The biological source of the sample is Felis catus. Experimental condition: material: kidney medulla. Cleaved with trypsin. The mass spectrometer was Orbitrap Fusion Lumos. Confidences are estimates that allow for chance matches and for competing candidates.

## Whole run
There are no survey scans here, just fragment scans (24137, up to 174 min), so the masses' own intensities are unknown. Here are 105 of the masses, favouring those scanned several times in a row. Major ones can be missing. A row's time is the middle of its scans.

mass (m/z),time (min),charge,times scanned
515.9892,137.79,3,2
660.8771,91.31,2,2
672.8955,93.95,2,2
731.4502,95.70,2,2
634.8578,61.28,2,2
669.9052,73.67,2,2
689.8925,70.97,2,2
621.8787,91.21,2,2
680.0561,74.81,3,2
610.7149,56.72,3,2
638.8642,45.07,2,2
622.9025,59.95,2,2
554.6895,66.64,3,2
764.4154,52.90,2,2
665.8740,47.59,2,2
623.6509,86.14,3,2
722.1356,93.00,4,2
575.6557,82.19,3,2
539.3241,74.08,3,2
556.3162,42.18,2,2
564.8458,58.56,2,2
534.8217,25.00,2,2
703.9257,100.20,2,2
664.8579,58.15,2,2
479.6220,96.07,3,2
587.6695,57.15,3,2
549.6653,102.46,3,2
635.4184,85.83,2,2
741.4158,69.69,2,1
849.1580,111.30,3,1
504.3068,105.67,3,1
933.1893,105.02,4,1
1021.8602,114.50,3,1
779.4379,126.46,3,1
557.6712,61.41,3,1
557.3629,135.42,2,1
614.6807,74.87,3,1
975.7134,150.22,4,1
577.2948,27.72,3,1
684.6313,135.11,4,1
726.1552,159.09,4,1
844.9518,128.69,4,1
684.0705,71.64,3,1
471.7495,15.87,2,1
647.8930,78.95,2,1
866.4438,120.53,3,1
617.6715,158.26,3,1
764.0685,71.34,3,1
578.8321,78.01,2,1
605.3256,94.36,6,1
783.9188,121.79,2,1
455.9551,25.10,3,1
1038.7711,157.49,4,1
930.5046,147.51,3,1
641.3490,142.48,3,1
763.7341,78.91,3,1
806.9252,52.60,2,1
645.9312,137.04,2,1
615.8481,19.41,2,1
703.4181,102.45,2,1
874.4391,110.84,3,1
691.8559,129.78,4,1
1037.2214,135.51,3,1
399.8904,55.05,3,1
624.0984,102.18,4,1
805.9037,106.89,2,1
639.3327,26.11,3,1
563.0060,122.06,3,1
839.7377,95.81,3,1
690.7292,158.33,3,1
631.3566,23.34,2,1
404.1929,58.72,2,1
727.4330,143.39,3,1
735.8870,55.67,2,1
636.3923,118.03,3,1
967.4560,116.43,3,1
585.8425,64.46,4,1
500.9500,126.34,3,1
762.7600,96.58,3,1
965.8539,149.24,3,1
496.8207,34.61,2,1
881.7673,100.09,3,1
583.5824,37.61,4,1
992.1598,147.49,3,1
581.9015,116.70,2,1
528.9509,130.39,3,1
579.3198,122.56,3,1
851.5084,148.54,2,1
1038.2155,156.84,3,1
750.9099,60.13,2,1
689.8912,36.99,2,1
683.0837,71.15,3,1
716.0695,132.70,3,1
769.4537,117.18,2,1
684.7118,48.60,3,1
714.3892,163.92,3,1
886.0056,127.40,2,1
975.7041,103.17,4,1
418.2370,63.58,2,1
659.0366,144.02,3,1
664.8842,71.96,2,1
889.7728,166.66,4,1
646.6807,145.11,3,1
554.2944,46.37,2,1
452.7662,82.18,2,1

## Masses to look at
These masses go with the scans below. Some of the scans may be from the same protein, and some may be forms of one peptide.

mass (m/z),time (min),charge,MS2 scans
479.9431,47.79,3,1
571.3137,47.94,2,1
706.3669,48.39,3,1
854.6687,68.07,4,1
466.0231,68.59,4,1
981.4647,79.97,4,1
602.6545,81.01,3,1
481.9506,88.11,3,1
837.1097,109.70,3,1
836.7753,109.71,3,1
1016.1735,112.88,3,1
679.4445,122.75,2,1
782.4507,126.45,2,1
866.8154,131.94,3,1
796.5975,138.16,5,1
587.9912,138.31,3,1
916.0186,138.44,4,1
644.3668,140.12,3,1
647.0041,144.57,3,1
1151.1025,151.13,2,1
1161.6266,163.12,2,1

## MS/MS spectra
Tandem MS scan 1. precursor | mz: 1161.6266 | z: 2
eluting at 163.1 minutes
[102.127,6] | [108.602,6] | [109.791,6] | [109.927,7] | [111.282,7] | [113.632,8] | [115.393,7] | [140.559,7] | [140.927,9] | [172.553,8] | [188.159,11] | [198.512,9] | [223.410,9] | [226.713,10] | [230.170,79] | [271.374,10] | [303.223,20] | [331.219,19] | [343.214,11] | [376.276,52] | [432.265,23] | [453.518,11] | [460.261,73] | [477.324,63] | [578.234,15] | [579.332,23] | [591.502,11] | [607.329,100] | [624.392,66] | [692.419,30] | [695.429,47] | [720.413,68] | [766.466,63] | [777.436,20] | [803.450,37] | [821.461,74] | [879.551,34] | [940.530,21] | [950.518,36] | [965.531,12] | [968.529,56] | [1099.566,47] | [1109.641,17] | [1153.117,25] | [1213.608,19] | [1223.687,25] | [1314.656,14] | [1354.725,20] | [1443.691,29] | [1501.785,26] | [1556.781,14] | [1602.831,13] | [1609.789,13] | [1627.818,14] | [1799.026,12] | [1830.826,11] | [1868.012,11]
First choice: (+229.16)-TEFLTFMNTELAAFTK(+229.16) (confidence 99%)
Protein: Protein S100 (S100A11, A0ABI7ZF55)
Ions assigned:
* 376.276 = y1
* 477.324 = y2
* 624.392 = y3
* 695.429 = y4
* 766.466 = y5
* 879.551 = y6
* 1109.641 = y8
* 1223.687 = y9
* 1354.725 = y10
* 1501.785 = y11
* 1602.831 = y12
* 331.219 = b1
* 460.261 = b2
* 607.329 = b3
* 720.413 = b4
* 821.461 = b5
* 968.529 = b6
* 1099.566 = b7
* 1213.608 = b8
* 1314.656 = b9
* 1443.691 = b10
* 1556.781 = b11
* 1627.818 = b12
* 803.450 = b5-H2O
* 950.518 = b6-H2O
* 303.223 = a1
* 432.265 = a2
* 579.332 = a3
* 692.419 = a4
* 940.530 = a6
* 1153.117 = p-NH3 2+
* 230.170 = tag ion

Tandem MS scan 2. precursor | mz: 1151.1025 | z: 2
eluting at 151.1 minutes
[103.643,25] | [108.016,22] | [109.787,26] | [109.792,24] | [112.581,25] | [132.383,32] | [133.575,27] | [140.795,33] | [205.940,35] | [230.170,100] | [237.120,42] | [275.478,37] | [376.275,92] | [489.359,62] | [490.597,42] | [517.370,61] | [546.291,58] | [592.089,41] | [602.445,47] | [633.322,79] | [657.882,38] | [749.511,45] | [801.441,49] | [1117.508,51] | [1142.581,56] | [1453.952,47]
First choice: (+229.16)-MGQSPVGDDC(+57.02)LYFLLK(+229.16) (confidence 90%)
Protein: Nicotinamide N-methyltransferase (NNMT, A0ABI7ZDY4)
Ions assigned:
* 376.275 = y1
* 489.359 = y2
* 602.445 = y3
* 749.511 = y4
* 546.291 = b3
* 633.322 = b4
* 1142.581 = p-NH3 2+
* 230.170 = tag ion

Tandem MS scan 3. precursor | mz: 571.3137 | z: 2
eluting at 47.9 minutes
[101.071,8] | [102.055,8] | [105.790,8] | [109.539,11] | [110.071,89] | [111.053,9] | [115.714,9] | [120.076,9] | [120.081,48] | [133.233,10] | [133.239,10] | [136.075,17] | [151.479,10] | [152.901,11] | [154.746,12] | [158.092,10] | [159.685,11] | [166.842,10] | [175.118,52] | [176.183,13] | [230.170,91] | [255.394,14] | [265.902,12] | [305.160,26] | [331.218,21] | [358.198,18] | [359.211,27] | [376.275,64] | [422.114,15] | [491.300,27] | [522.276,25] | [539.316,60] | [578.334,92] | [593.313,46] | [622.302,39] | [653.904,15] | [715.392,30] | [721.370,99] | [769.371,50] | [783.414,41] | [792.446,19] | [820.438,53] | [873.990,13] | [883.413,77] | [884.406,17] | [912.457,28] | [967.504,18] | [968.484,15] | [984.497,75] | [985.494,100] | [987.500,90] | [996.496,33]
First choice: (+229.16)-EYAQVFR (confidence 99%)
Protein: Catenin alpha 1 (CTNNA1, A0ABI7ZCV9)
Ions assigned:
* 175.118 = y1
* 783.414 = y6
* 359.211 = b1
* 522.276 = b2
* 593.313 = b3
* 721.370 = b4
* 820.438 = b5
* 967.504 = b6
* 158.092 = y1-NH3
* 305.160 = y2-NH3
* 331.218 = a1
* 792.446 = a5
* 101.071 = imm. Q
* 102.055 = imm. E
* 120.081 = imm. F
* 136.075 = imm. Y
* 230.170 = tag ion

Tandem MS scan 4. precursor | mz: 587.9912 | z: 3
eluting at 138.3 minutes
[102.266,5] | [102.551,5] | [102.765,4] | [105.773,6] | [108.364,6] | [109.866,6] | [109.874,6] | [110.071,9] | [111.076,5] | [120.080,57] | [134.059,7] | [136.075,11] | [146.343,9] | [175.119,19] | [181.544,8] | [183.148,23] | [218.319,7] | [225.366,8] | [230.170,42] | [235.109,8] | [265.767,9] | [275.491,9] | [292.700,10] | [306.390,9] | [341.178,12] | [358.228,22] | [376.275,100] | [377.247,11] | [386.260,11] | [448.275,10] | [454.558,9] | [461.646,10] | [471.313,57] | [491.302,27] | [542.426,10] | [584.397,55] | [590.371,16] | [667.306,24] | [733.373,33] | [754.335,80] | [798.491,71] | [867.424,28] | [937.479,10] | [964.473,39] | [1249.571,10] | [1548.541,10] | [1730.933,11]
First choice: (+229.16)-QIIVDPLSFSEER (confidence 99%)
Protein: Catenin alpha 1 (CTNNA1, A0ABI7ZCV9)
Ions assigned:
* 175.119 = y1
* 667.306 = y5
* 754.335 = y6
* 867.424 = y7
* 964.473 = y8
* 358.228 = b1
* 471.313 = b2
* 584.397 = b3
* 798.491 = b5
* 235.109 = internal SF
* 120.080 = imm. F
* 230.170 = tag ion

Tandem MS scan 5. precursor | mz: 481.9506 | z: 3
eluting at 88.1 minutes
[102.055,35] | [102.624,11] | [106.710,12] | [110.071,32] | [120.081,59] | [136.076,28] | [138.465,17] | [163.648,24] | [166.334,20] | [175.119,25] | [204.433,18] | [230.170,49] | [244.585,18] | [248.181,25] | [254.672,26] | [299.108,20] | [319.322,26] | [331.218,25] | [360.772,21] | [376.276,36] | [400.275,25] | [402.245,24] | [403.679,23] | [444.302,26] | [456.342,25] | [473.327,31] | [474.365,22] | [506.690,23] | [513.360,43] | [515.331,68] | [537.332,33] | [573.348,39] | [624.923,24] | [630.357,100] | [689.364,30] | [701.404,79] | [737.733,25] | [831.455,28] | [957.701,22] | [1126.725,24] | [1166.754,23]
First choice: (+229.16)-TLEQIDVIQR (confidence 99%)
Protein: Dipeptidase (DPEP1, A0ABI7VQ74)
Ions assigned:
* 175.119 = y1
* 515.331 = y4
* 630.357 = y5
* 331.218 = b1
* 444.302 = b2
* 573.348 = b3
* 701.404 = b4
* 102.055 = imm. E
* 230.170 = tag ion

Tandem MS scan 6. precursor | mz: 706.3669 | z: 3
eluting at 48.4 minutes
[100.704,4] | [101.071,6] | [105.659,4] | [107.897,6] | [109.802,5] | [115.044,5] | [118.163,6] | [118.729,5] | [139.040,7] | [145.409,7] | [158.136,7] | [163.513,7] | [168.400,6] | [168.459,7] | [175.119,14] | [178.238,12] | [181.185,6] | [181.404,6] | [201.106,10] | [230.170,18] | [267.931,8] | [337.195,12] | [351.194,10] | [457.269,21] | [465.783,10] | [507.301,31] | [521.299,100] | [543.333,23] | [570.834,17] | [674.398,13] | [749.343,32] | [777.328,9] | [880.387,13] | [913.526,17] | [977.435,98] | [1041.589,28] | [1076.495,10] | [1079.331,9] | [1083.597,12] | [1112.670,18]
First choice: (+229.16)-RGEEVLQVPMSSTSPDR (confidence 90%)
Protein: Ig-like domain-containing protein (A1BG, A0ABI8APP3)
Ions assigned:
* 175.119 = y1
* 749.343 = y7
* 880.387 = y8
* 977.435 = y9
* 351.194 = b4 2+
* 913.526 = b6
* 457.269 = b6 2+
* 1041.589 = b7
* 521.299 = b7 2+
* 570.834 = b8 2+
* 101.071 = imm. Q
* 230.170 = tag ion

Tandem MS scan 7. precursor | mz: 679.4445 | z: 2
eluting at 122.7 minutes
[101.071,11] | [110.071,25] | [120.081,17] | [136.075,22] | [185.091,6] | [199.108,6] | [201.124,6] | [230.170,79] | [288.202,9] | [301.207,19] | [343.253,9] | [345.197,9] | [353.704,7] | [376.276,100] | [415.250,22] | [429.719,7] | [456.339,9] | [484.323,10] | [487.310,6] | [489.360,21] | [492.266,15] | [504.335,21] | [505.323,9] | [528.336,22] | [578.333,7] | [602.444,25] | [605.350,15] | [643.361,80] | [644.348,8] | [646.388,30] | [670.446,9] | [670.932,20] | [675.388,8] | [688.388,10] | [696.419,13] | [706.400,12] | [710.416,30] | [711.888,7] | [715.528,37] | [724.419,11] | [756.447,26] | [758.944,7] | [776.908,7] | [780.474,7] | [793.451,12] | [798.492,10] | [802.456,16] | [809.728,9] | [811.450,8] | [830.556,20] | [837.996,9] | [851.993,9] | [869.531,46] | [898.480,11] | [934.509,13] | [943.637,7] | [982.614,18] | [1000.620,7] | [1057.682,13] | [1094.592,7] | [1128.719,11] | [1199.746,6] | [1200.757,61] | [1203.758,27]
First choice: (+229.16)-ANLDILIK(+229.16) (confidence 99%)
Protein: MHC class II antigen alpha chain (Feca-DRA, C6ZK73)
Ions assigned:
* 376.276 = y1
* 489.360 = y2
* 602.444 = y3
* 715.528 = y4
* 830.556 = y5
* 943.637 = y6
* 1057.682 = y7
* 301.207 = b1
* 415.250 = b2
* 528.336 = b3
* 643.361 = b4
* 756.447 = b5
* 869.531 = b6
* 982.614 = b7
* 670.446 = p-H2O 2+
* 670.932 = p-NH3 2+
* 230.170 = tag ion

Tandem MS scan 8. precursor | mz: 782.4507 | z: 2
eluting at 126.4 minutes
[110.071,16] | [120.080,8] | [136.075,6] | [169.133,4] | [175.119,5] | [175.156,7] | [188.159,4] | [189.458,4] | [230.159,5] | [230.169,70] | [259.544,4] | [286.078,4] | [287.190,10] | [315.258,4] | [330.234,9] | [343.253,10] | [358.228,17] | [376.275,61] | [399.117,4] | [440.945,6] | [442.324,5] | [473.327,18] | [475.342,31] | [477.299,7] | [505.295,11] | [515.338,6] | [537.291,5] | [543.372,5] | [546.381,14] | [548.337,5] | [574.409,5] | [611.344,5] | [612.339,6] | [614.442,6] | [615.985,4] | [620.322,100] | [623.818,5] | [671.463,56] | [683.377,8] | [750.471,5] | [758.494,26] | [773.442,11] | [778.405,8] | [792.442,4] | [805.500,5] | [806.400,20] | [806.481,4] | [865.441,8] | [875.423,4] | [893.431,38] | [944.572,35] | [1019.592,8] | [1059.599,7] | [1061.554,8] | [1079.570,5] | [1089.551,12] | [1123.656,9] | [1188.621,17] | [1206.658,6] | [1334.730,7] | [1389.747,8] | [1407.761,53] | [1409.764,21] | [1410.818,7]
First choice: (+229.16)-GAFDWSPVVK(+229.16) (confidence 99%)
Protein: Nicotinamide N-methyltransferase (NNMT, A0ABI7ZDY4)
Ions assigned:
* 376.275 = y1
* 475.342 = y2
* 574.409 = y3
* 671.463 = y4
* 758.494 = y5
* 944.572 = y6
* 1059.599 = y7
* 1206.658 = y8
* 287.190 = b1
* 358.228 = b2
* 505.295 = b3
* 620.322 = b4
* 806.400 = b5
* 893.431 = b6
* 1089.551 = b8
* 1188.621 = b9
* 875.423 = b6-H2O
* 330.234 = a2
* 477.299 = a3
* 778.405 = a5
* 865.441 = a6
* 1061.554 = a8
* 773.442 = p-H2O 2+
* 120.080 = imm. F
* 230.169 = tag ion

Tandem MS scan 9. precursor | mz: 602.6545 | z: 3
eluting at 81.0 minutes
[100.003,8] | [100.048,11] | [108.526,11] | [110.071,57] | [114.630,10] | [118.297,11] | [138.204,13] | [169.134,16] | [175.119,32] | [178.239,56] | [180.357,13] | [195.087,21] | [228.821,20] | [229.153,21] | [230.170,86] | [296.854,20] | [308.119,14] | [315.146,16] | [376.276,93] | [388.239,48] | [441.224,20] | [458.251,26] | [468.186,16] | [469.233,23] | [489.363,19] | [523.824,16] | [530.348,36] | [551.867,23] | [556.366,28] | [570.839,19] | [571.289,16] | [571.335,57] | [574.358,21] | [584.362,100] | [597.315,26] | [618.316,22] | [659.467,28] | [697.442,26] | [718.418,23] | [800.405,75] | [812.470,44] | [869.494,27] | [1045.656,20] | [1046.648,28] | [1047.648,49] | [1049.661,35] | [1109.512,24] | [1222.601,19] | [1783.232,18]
First choice: (+229.16)-GTPVIDGHNDLPWR (confidence 99%)
Protein: Dipeptidase (DPEP1, A0ABI7VQ74)
Ions assigned:
* 175.119 = y1
* 458.251 = y3
* 571.335 = y4
* 800.405 = y6
* 469.233 = y7 2+
* 1109.512 = y9
* 1222.601 = y10
* 388.239 = b2
* 584.362 = b4
* 697.442 = b5
* 812.470 = b6
* 869.494 = b7
* 618.316 = b10 2+
* 441.224 = y3-NH3
* 556.366 = a4
* 195.087 = internal GH
* 110.071 = imm. H
* 230.170 = tag ion

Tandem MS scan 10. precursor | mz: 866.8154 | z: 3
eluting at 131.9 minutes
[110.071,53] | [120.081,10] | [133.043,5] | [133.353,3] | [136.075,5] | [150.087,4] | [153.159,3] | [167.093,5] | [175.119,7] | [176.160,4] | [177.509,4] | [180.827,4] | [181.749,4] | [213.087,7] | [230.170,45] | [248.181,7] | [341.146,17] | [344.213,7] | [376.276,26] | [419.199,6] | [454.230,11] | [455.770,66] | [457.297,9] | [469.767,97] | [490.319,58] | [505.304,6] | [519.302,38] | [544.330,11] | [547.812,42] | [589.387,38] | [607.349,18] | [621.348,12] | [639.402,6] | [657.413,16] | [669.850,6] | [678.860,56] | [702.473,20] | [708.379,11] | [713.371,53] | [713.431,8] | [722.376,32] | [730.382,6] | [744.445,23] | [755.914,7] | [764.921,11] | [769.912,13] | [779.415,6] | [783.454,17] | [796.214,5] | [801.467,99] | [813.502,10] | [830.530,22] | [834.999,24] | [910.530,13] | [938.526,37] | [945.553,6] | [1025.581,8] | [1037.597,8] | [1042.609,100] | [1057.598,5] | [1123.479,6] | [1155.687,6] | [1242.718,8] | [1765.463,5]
First choice: (+229.16)-NLSLSGHVGFDSLPDQLVNK(+229.16) (confidence 99%)
Protein: Septin 11 (SEPTIN11, A0ABI8A0Q8)
Ions assigned:
* 376.276 = y1
* 490.319 = y2
* 589.387 = y3
* 702.473 = y4
* 830.530 = y5
* 945.553 = y6
* 1042.609 = y7
* 1155.687 = y8
* 1242.718 = y9
* 344.213 = b1
* 457.297 = b2
* 544.330 = b3
* 657.413 = b4
* 744.445 = b5
* 801.467 = b6
* 938.526 = b7
* 469.767 = b7 2+
* 1037.597 = b8
* 519.302 = b8 2+
* 547.812 = b9 2+
* 621.348 = b10 2+
* 678.860 = b11 2+
* 722.376 = b12 2+
* 813.502 = y5-NH3
* 1025.581 = y7-NH3
* 639.402 = b4-H2O
* 783.454 = b6-H2O
* 669.850 = b11-H2O 2+
* 713.371 = b12-H2O 2+
* 769.912 = b13-H2O 2+
* 910.530 = a7
* 213.087 = internal PD
* 341.146 = internal PDQ
* 454.230 = internal LPDQ
* 110.071 = imm. H
* 120.081 = imm. F
* 230.170 = tag ion

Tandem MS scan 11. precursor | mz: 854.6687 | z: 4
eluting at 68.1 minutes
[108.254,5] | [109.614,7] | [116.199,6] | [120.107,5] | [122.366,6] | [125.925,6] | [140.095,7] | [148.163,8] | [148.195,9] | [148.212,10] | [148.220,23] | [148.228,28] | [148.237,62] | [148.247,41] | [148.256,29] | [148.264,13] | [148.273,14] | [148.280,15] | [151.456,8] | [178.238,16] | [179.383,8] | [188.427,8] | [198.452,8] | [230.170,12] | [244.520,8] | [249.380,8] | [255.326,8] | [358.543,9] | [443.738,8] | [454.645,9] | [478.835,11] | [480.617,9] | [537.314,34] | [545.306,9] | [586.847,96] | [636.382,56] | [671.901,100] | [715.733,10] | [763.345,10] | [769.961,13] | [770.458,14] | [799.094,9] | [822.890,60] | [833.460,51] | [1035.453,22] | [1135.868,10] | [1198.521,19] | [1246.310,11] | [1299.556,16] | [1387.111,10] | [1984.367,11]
First choice: (+229.16)-K(+229.16)SAC(+57.02)PAVVAPVC(+57.02)GSDASTYSNEC(+57.02)ELQR picked at isotope +1 (confidence 90%)
Protein: Agrin (AGRN, A0ABI7YBZ4)
Ions assigned:
* 545.306 = y4
* 1035.453 = y8
* 1198.521 = y9
* 1299.556 = y10
* 537.314 = b6 2+
* 586.847 = b7 2+
* 636.382 = b8 2+
* 671.901 = b9 2+
* 769.961 = b11 2+
* 230.170 = tag ion
* 770.458 = b11 2+ M+1

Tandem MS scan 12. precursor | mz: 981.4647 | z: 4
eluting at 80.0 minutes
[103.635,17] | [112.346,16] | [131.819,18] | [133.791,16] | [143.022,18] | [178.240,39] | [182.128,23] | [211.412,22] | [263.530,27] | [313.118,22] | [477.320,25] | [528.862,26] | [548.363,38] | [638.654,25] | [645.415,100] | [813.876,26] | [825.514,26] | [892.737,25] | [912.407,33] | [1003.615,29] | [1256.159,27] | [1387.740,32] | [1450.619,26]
First choice: (+229.16)-ASC(+57.02)YNSPLGC(+57.02)C(+57.02)SDGK(+229.16)TPSLDTEGSNC(+57.02)PATK(+229.16) picked at isotope +1 (confidence 60%); else something unlisted (confidence 40%)
Protein: Agrin (AGRN, A0ABI7YBZ4), if the peptide is right
Ions assigned:
* 477.320 = y2
* 548.363 = y3
* 645.415 = y4
* 912.407 = b6

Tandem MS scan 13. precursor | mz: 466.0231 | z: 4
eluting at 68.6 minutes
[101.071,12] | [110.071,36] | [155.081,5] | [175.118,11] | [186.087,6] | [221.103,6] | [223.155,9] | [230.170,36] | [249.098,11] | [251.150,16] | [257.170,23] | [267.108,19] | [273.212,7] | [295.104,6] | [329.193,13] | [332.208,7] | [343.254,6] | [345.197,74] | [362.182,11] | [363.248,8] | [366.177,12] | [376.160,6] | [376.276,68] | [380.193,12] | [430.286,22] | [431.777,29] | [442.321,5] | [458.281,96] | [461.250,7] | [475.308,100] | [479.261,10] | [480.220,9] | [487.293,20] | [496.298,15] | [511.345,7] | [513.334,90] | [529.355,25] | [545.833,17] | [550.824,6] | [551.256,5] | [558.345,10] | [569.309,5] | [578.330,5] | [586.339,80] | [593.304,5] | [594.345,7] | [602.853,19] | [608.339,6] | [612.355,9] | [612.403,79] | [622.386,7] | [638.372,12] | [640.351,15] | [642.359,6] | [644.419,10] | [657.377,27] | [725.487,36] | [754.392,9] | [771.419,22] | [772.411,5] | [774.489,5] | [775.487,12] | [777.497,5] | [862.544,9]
First choice: (+229.16)-DLQANVEHLVHK(+229.16) (confidence 99%)
Protein: ATP-dependent 6-phosphofructokinase (PFKM, A0ABI8AH60)
Ions assigned:
* 376.276 = y1
* 513.334 = y2
* 257.170 = y2 2+
* 612.403 = y3
* 725.487 = y4
* 363.248 = y4 2+
* 862.544 = y5
* 431.777 = y5 2+
* 496.298 = y6 2+
* 545.833 = y7 2+
* 602.853 = y8 2+
* 638.372 = y9 2+
* 345.197 = b1
* 458.281 = b2
* 586.339 = b3
* 657.377 = b4
* 771.419 = b5
* 487.293 = y6-H2O 2+
* 594.345 = y8-NH3 2+
* 569.309 = b3-NH3
* 640.351 = b4-NH3
* 754.392 = b5-NH3
* 430.286 = a2
* 558.345 = a3
* 186.087 = internal AN
* 223.155 = internal HL-CO
* 249.098 = internal EH-H2O
* 251.150 = internal HL
* 267.108 = internal EH
* 362.182 = internal EHL-H2O
* 366.177 = internal VEH
* 380.193 = internal EHL
* 479.261 = internal VEHL
* 480.220 = internal NVEH
* 101.071 = imm. Q
* 110.071 = imm. H
* 230.170 = tag ion

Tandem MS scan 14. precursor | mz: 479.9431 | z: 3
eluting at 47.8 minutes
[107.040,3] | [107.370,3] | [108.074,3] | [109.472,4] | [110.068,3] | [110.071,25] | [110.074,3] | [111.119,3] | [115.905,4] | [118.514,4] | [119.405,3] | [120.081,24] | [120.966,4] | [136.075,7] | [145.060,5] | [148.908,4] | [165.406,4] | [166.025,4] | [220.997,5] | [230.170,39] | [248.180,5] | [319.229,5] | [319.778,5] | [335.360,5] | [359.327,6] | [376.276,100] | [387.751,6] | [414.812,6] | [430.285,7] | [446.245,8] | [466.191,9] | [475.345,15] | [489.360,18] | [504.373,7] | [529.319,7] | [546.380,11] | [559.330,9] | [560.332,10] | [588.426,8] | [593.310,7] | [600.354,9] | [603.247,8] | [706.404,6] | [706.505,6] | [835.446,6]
First choice: no confident match

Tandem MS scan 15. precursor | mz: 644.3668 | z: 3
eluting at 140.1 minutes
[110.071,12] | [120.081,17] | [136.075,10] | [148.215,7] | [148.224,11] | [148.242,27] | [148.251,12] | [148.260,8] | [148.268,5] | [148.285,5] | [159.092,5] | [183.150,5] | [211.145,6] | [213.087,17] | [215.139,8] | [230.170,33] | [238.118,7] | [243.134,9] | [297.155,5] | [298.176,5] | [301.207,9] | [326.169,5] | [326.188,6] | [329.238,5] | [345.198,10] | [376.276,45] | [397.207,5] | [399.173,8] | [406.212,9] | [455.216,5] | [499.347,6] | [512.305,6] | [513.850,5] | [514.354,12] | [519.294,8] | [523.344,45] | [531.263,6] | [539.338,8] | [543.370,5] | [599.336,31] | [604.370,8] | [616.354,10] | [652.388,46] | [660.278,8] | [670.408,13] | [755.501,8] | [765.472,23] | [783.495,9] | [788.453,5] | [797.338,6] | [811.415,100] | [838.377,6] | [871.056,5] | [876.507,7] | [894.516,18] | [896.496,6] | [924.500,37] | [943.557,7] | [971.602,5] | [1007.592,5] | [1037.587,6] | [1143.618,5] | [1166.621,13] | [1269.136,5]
First choice: (+229.16)-APNSPDILEIEFK(+229.16) (confidence 99%)
Protein: argininosuccinate synthase (ASS1, A0ABI7Y4R5)
Ions assigned:
* 376.276 = y1
* 523.344 = y2
* 652.388 = y3
* 765.472 = y4
* 894.516 = y5
* 1007.592 = y6
* 301.207 = b1
* 512.305 = b3
* 599.336 = b4
* 811.415 = b6
* 924.500 = b7
* 1037.587 = b8
* 1166.621 = b9
* 876.507 = y5-H2O
* 213.087 = internal PD
* 215.139 = internal LE-CO
* 243.134 = internal LE
* 326.169 = internal PDI
* 120.081 = imm. F
* 230.170 = tag ion

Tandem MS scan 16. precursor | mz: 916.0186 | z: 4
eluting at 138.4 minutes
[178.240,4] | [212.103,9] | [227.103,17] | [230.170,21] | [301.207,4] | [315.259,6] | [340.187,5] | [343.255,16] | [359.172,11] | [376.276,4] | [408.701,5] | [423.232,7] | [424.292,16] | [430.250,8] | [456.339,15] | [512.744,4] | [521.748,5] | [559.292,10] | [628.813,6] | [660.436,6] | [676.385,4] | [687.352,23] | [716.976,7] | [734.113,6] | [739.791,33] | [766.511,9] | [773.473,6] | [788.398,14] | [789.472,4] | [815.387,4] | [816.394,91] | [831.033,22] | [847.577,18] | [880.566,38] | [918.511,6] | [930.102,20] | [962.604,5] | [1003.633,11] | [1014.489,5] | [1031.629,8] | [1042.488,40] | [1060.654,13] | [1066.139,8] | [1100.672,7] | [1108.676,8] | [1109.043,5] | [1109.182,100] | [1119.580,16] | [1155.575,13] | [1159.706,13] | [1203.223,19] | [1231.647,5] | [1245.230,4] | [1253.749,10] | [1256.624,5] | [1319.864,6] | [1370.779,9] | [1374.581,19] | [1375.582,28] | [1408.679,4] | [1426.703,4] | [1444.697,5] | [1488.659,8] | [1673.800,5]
First choice: no confident match

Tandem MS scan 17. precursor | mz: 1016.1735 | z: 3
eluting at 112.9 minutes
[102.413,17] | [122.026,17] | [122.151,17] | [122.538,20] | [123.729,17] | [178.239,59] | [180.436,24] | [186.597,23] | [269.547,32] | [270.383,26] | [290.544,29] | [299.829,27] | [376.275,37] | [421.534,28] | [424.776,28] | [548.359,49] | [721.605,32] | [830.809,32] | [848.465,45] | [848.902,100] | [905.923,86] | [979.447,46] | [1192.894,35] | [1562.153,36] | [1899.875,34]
First choice: (+229.16)-ISFRPGNQEC(+57.02)YDNFLQNGETAK(+229.16) (confidence 90%)
Protein: Solute carrier family 12 member 1 (SLC12A1, A0ABI7XXG8)
Ions assigned:
* 376.275 = y1
* 548.359 = y3
* 848.465 = y6
* 848.902 = b12 2+
* 905.923 = b13 2+
* 979.447 = b14 2+
* 1899.875 = y14-H2O

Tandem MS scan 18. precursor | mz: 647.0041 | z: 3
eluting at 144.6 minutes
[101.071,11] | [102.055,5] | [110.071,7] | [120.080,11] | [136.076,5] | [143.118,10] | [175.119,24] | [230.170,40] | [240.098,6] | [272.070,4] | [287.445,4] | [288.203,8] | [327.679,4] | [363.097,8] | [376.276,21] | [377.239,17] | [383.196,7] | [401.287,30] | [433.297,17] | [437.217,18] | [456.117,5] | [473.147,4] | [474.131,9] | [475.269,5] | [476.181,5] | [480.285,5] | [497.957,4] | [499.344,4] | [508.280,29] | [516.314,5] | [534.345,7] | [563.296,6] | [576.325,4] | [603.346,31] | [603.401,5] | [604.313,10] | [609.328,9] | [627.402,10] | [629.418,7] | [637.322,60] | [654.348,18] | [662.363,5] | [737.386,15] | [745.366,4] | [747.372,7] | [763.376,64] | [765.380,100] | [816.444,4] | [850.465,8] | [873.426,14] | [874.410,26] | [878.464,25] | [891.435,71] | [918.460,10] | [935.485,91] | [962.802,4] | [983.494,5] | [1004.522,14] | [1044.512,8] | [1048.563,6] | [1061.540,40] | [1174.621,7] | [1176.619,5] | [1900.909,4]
First choice: (+229.16)-FMEQLGIQC(+57.02)SDLLR (confidence 99%)
Protein: a variant or close relative of UDP-glucuronosyltransferase (UGT3A2, A0ABI7Y5G0)
Ions assigned:
* 175.119 = y1
* 288.203 = y2
* 401.287 = y3
* 516.314 = y4
* 603.346 = y5
* 763.376 = y6
* 891.435 = y7
* 1004.522 = y8
* 1061.540 = y9
* 1174.621 = y10
* 377.239 = b1
* 508.280 = b2
* 637.322 = b3
* 765.380 = b4
* 878.464 = b5
* 935.485 = b6
* 1048.563 = b7
* 1176.619 = b8
* 745.366 = y6-H2O
* 873.426 = y7-H2O
* 874.410 = y7-NH3
* 437.217 = y7-H2O 2+
* 1044.512 = y9-NH3
* 747.372 = b4-H2O
* 918.460 = b6-NH3
* 480.285 = a2
* 609.328 = a3
* 737.386 = a4
* 850.465 = a5
* 363.097 = internal C(+57.02)SD
* 476.181 = internal C(+57.02)SDL
* 101.071 = imm. Q
* 102.055 = imm. E
* 120.080 = imm. F
* 230.170 = tag ion

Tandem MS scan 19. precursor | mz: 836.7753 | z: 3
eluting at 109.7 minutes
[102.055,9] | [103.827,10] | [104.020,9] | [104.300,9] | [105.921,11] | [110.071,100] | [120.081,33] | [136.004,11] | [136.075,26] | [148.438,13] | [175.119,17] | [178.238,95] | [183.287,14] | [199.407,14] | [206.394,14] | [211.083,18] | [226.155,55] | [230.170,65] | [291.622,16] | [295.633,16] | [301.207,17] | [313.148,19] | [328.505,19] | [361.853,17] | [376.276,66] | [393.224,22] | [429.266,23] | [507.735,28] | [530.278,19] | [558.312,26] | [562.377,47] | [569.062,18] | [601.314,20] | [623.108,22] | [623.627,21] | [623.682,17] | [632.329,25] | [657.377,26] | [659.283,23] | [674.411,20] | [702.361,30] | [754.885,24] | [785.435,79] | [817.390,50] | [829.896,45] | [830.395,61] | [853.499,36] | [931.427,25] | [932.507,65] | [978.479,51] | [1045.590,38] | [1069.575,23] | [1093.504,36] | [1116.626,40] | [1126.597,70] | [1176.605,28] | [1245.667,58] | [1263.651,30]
First choice: (+229.16)-AQVEQFLAEHGSEYQSVK(+229.16) (confidence 99%)
Protein: Procollagen-lysine,2-oxoglutarate 5-dioxygenase 1 (PLOD1, A0ABI8AIU6)
Ions assigned:
* 376.276 = y1
* 562.377 = y3
* 853.499 = y5
* 1069.575 = y7
* 1126.597 = y8
* 1263.651 = y9
* 632.329 = y9 2+
* 301.207 = b1
* 429.266 = b2
* 657.377 = b4
* 785.435 = b5
* 932.507 = b6
* 1045.590 = b7
* 1116.626 = b8
* 1245.667 = b9
* 754.885 = b12-H2O 2+
* 102.055 = imm. E
* 110.071 = imm. H
* 120.081 = imm. F
* 136.075 = imm. Y
* 230.170 = tag ion

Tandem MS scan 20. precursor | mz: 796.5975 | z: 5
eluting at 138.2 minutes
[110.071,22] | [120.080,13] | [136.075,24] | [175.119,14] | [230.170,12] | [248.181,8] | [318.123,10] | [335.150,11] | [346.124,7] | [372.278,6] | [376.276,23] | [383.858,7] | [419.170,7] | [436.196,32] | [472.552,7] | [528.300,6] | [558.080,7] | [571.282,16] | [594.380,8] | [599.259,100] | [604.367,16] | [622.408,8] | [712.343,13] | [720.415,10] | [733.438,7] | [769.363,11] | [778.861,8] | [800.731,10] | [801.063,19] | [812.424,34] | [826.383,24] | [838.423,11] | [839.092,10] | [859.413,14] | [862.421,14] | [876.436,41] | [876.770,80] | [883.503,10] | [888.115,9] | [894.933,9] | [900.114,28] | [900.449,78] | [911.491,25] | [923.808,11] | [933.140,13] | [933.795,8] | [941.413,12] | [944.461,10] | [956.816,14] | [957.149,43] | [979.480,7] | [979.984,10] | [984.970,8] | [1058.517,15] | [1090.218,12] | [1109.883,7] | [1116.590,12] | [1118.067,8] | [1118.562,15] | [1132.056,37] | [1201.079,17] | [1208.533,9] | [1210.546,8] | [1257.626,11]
First choice: RGEEVLQVPMSSTSPDRVFFHLNAVALGDGGLYTC(+57.02)R (confidence 99%)
Protein: Ig-like domain-containing protein (A1BG, A0ABI8APP3)
Ions assigned:
* 175.119 = y1
* 335.150 = y2
* 436.196 = y3
* 599.259 = y4
* 712.343 = y5
* 769.363 = y6
* 826.383 = y7
* 941.413 = y8
* 571.282 = b5
* 812.424 = b7
* 911.491 = b8
* 1058.517 = b19 2+
* 1132.056 = b20 2+
* 800.731 = b21 3+
* 838.423 = b22 3+
* 876.436 = b23 3+
* 900.114 = b24 3+
* 933.140 = b25 3+
* 956.816 = b26 3+
* 318.123 = y2-NH3
* 419.170 = y3-NH3
* 883.503 = a8
* 110.071 = imm. H
* 120.080 = imm. F
* 136.075 = imm. Y
* 801.063 = b21 3+ M+1
* 876.770 = b23 3+ M+1
* 900.449 = b24 3+ M+1
* 957.149 = b26 3+ M+1

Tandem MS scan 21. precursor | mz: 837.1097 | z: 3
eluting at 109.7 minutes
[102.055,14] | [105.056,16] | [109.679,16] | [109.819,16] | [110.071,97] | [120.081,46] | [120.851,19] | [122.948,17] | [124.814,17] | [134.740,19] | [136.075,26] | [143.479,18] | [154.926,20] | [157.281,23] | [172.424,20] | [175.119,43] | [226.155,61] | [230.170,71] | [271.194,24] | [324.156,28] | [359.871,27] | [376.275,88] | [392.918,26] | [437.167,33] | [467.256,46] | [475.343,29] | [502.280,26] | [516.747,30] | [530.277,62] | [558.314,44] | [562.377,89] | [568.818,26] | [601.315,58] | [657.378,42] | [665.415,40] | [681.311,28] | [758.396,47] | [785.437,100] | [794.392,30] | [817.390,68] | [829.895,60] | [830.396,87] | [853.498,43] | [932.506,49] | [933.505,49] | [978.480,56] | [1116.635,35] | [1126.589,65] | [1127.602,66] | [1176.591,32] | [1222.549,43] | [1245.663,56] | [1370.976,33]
First choice: (+229.16)-AQVEQFLAEHGSEYQSVK(+229.16) picked at isotope +1 (confidence 98%)
Protein: Procollagen-lysine,2-oxoglutarate 5-dioxygenase 1 (PLOD1, A0ABI8AIU6)
Ions assigned:
* 376.275 = y1
* 475.343 = y2
* 562.377 = y3
* 853.498 = y5
* 1126.589 = y8
* 657.378 = b4
* 785.437 = b5
* 932.506 = b6
* 1116.635 = b8
* 1245.663 = b9
* 437.167 = internal GSEY
* 102.055 = imm. E
* 110.071 = imm. H
* 120.081 = imm. F
* 136.075 = imm. Y
* 230.170 = tag ion
* 933.505 = b6 M+1
* 1127.602 = y8 M+1

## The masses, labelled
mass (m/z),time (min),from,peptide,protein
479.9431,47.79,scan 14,unassigned,-
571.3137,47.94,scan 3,(+229.16)-EYAQVFR,CTNNA1
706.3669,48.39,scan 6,(+229.16)-RGEEVLQVPMSSTSPDR,A1BG
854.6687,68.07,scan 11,(+229.16)-K(+229.16)SAC(+57.02)PAVVAPVC(+57.02)GSDASTYSNEC(+57.02)ELQR picked at isotope +1,AGRN
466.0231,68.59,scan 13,(+229.16)-DLQANVEHLVHK(+229.16),PFKM
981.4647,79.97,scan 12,(+229.16)-ASC(+57.02)YNSPLGC(+57.02)C(+57.02)SDGK(+229.16)TPSLDTEGSNC(+57.02)PATK(+229.16) picked at isotope +1 (uncertain),"AGRN, if the peptide is right"
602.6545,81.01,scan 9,(+229.16)-GTPVIDGHNDLPWR,DPEP1
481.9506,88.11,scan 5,(+229.16)-TLEQIDVIQR,DPEP1
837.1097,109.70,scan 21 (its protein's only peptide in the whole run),(+229.16)-AQVEQFLAEHGSEYQSVK(+229.16) picked at isotope +1,PLOD1 (rests on one peptide)
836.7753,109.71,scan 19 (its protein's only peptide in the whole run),(+229.16)-AQVEQFLAEHGSEYQSVK(+229.16),PLOD1 (rests on one peptide)
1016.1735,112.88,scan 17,(+229.16)-ISFRPGNQEC(+57.02)YDNFLQNGETAK(+229.16),SLC12A1
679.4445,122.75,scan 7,(+229.16)-ANLDILIK(+229.16),Feca-DRA
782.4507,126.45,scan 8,(+229.16)-GAFDWSPVVK(+229.16),NNMT
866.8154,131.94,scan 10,(+229.16)-NLSLSGHVGFDSLPDQLVNK(+229.16),SEPTIN11
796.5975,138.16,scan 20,RGEEVLQVPMSSTSPDRVFFHLNAVALGDGGLYTC(+57.02)R,A1BG
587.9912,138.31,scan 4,(+229.16)-QIIVDPLSFSEER,CTNNA1
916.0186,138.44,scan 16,unassigned,-
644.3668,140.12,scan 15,(+229.16)-APNSPDILEIEFK(+229.16),ASS1
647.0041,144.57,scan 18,(+229.16)-FMEQLGIQC(+57.02)SDLLR,a variant or close relative of UGT3A2
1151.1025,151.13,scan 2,(+229.16)-MGQSPVGDDC(+57.02)LYFLLK(+229.16),NNMT
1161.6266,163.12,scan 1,(+229.16)-TEFLTFMNTELAAFTK(+229.16),S100A11

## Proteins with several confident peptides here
- Scans 2 and 8: 2 peptides of Nicotinamide N-methyltransferase (NNMT, A0ABI7ZDY4). These scans cover residues 27-42 and 102-111 of its 263 residues.
- Scans 3 and 4: 2 peptides of Catenin alpha 1 (CTNNA1, A0ABI7ZCV9). These scans cover residues 310-322 and 440-446 of its 928 residues.
- Scans 5 and 9: 2 peptides of Dipeptidase (DPEP1, A0ABI7VQ74). These scans cover residues 84-97 and 153-162 of its 465 residues.
- Scans 6 and 20: 2 peptides of Ig-like domain-containing protein (A1BG, A0ABI8APP3). These scans cover residues 249-284 of its 503 residues.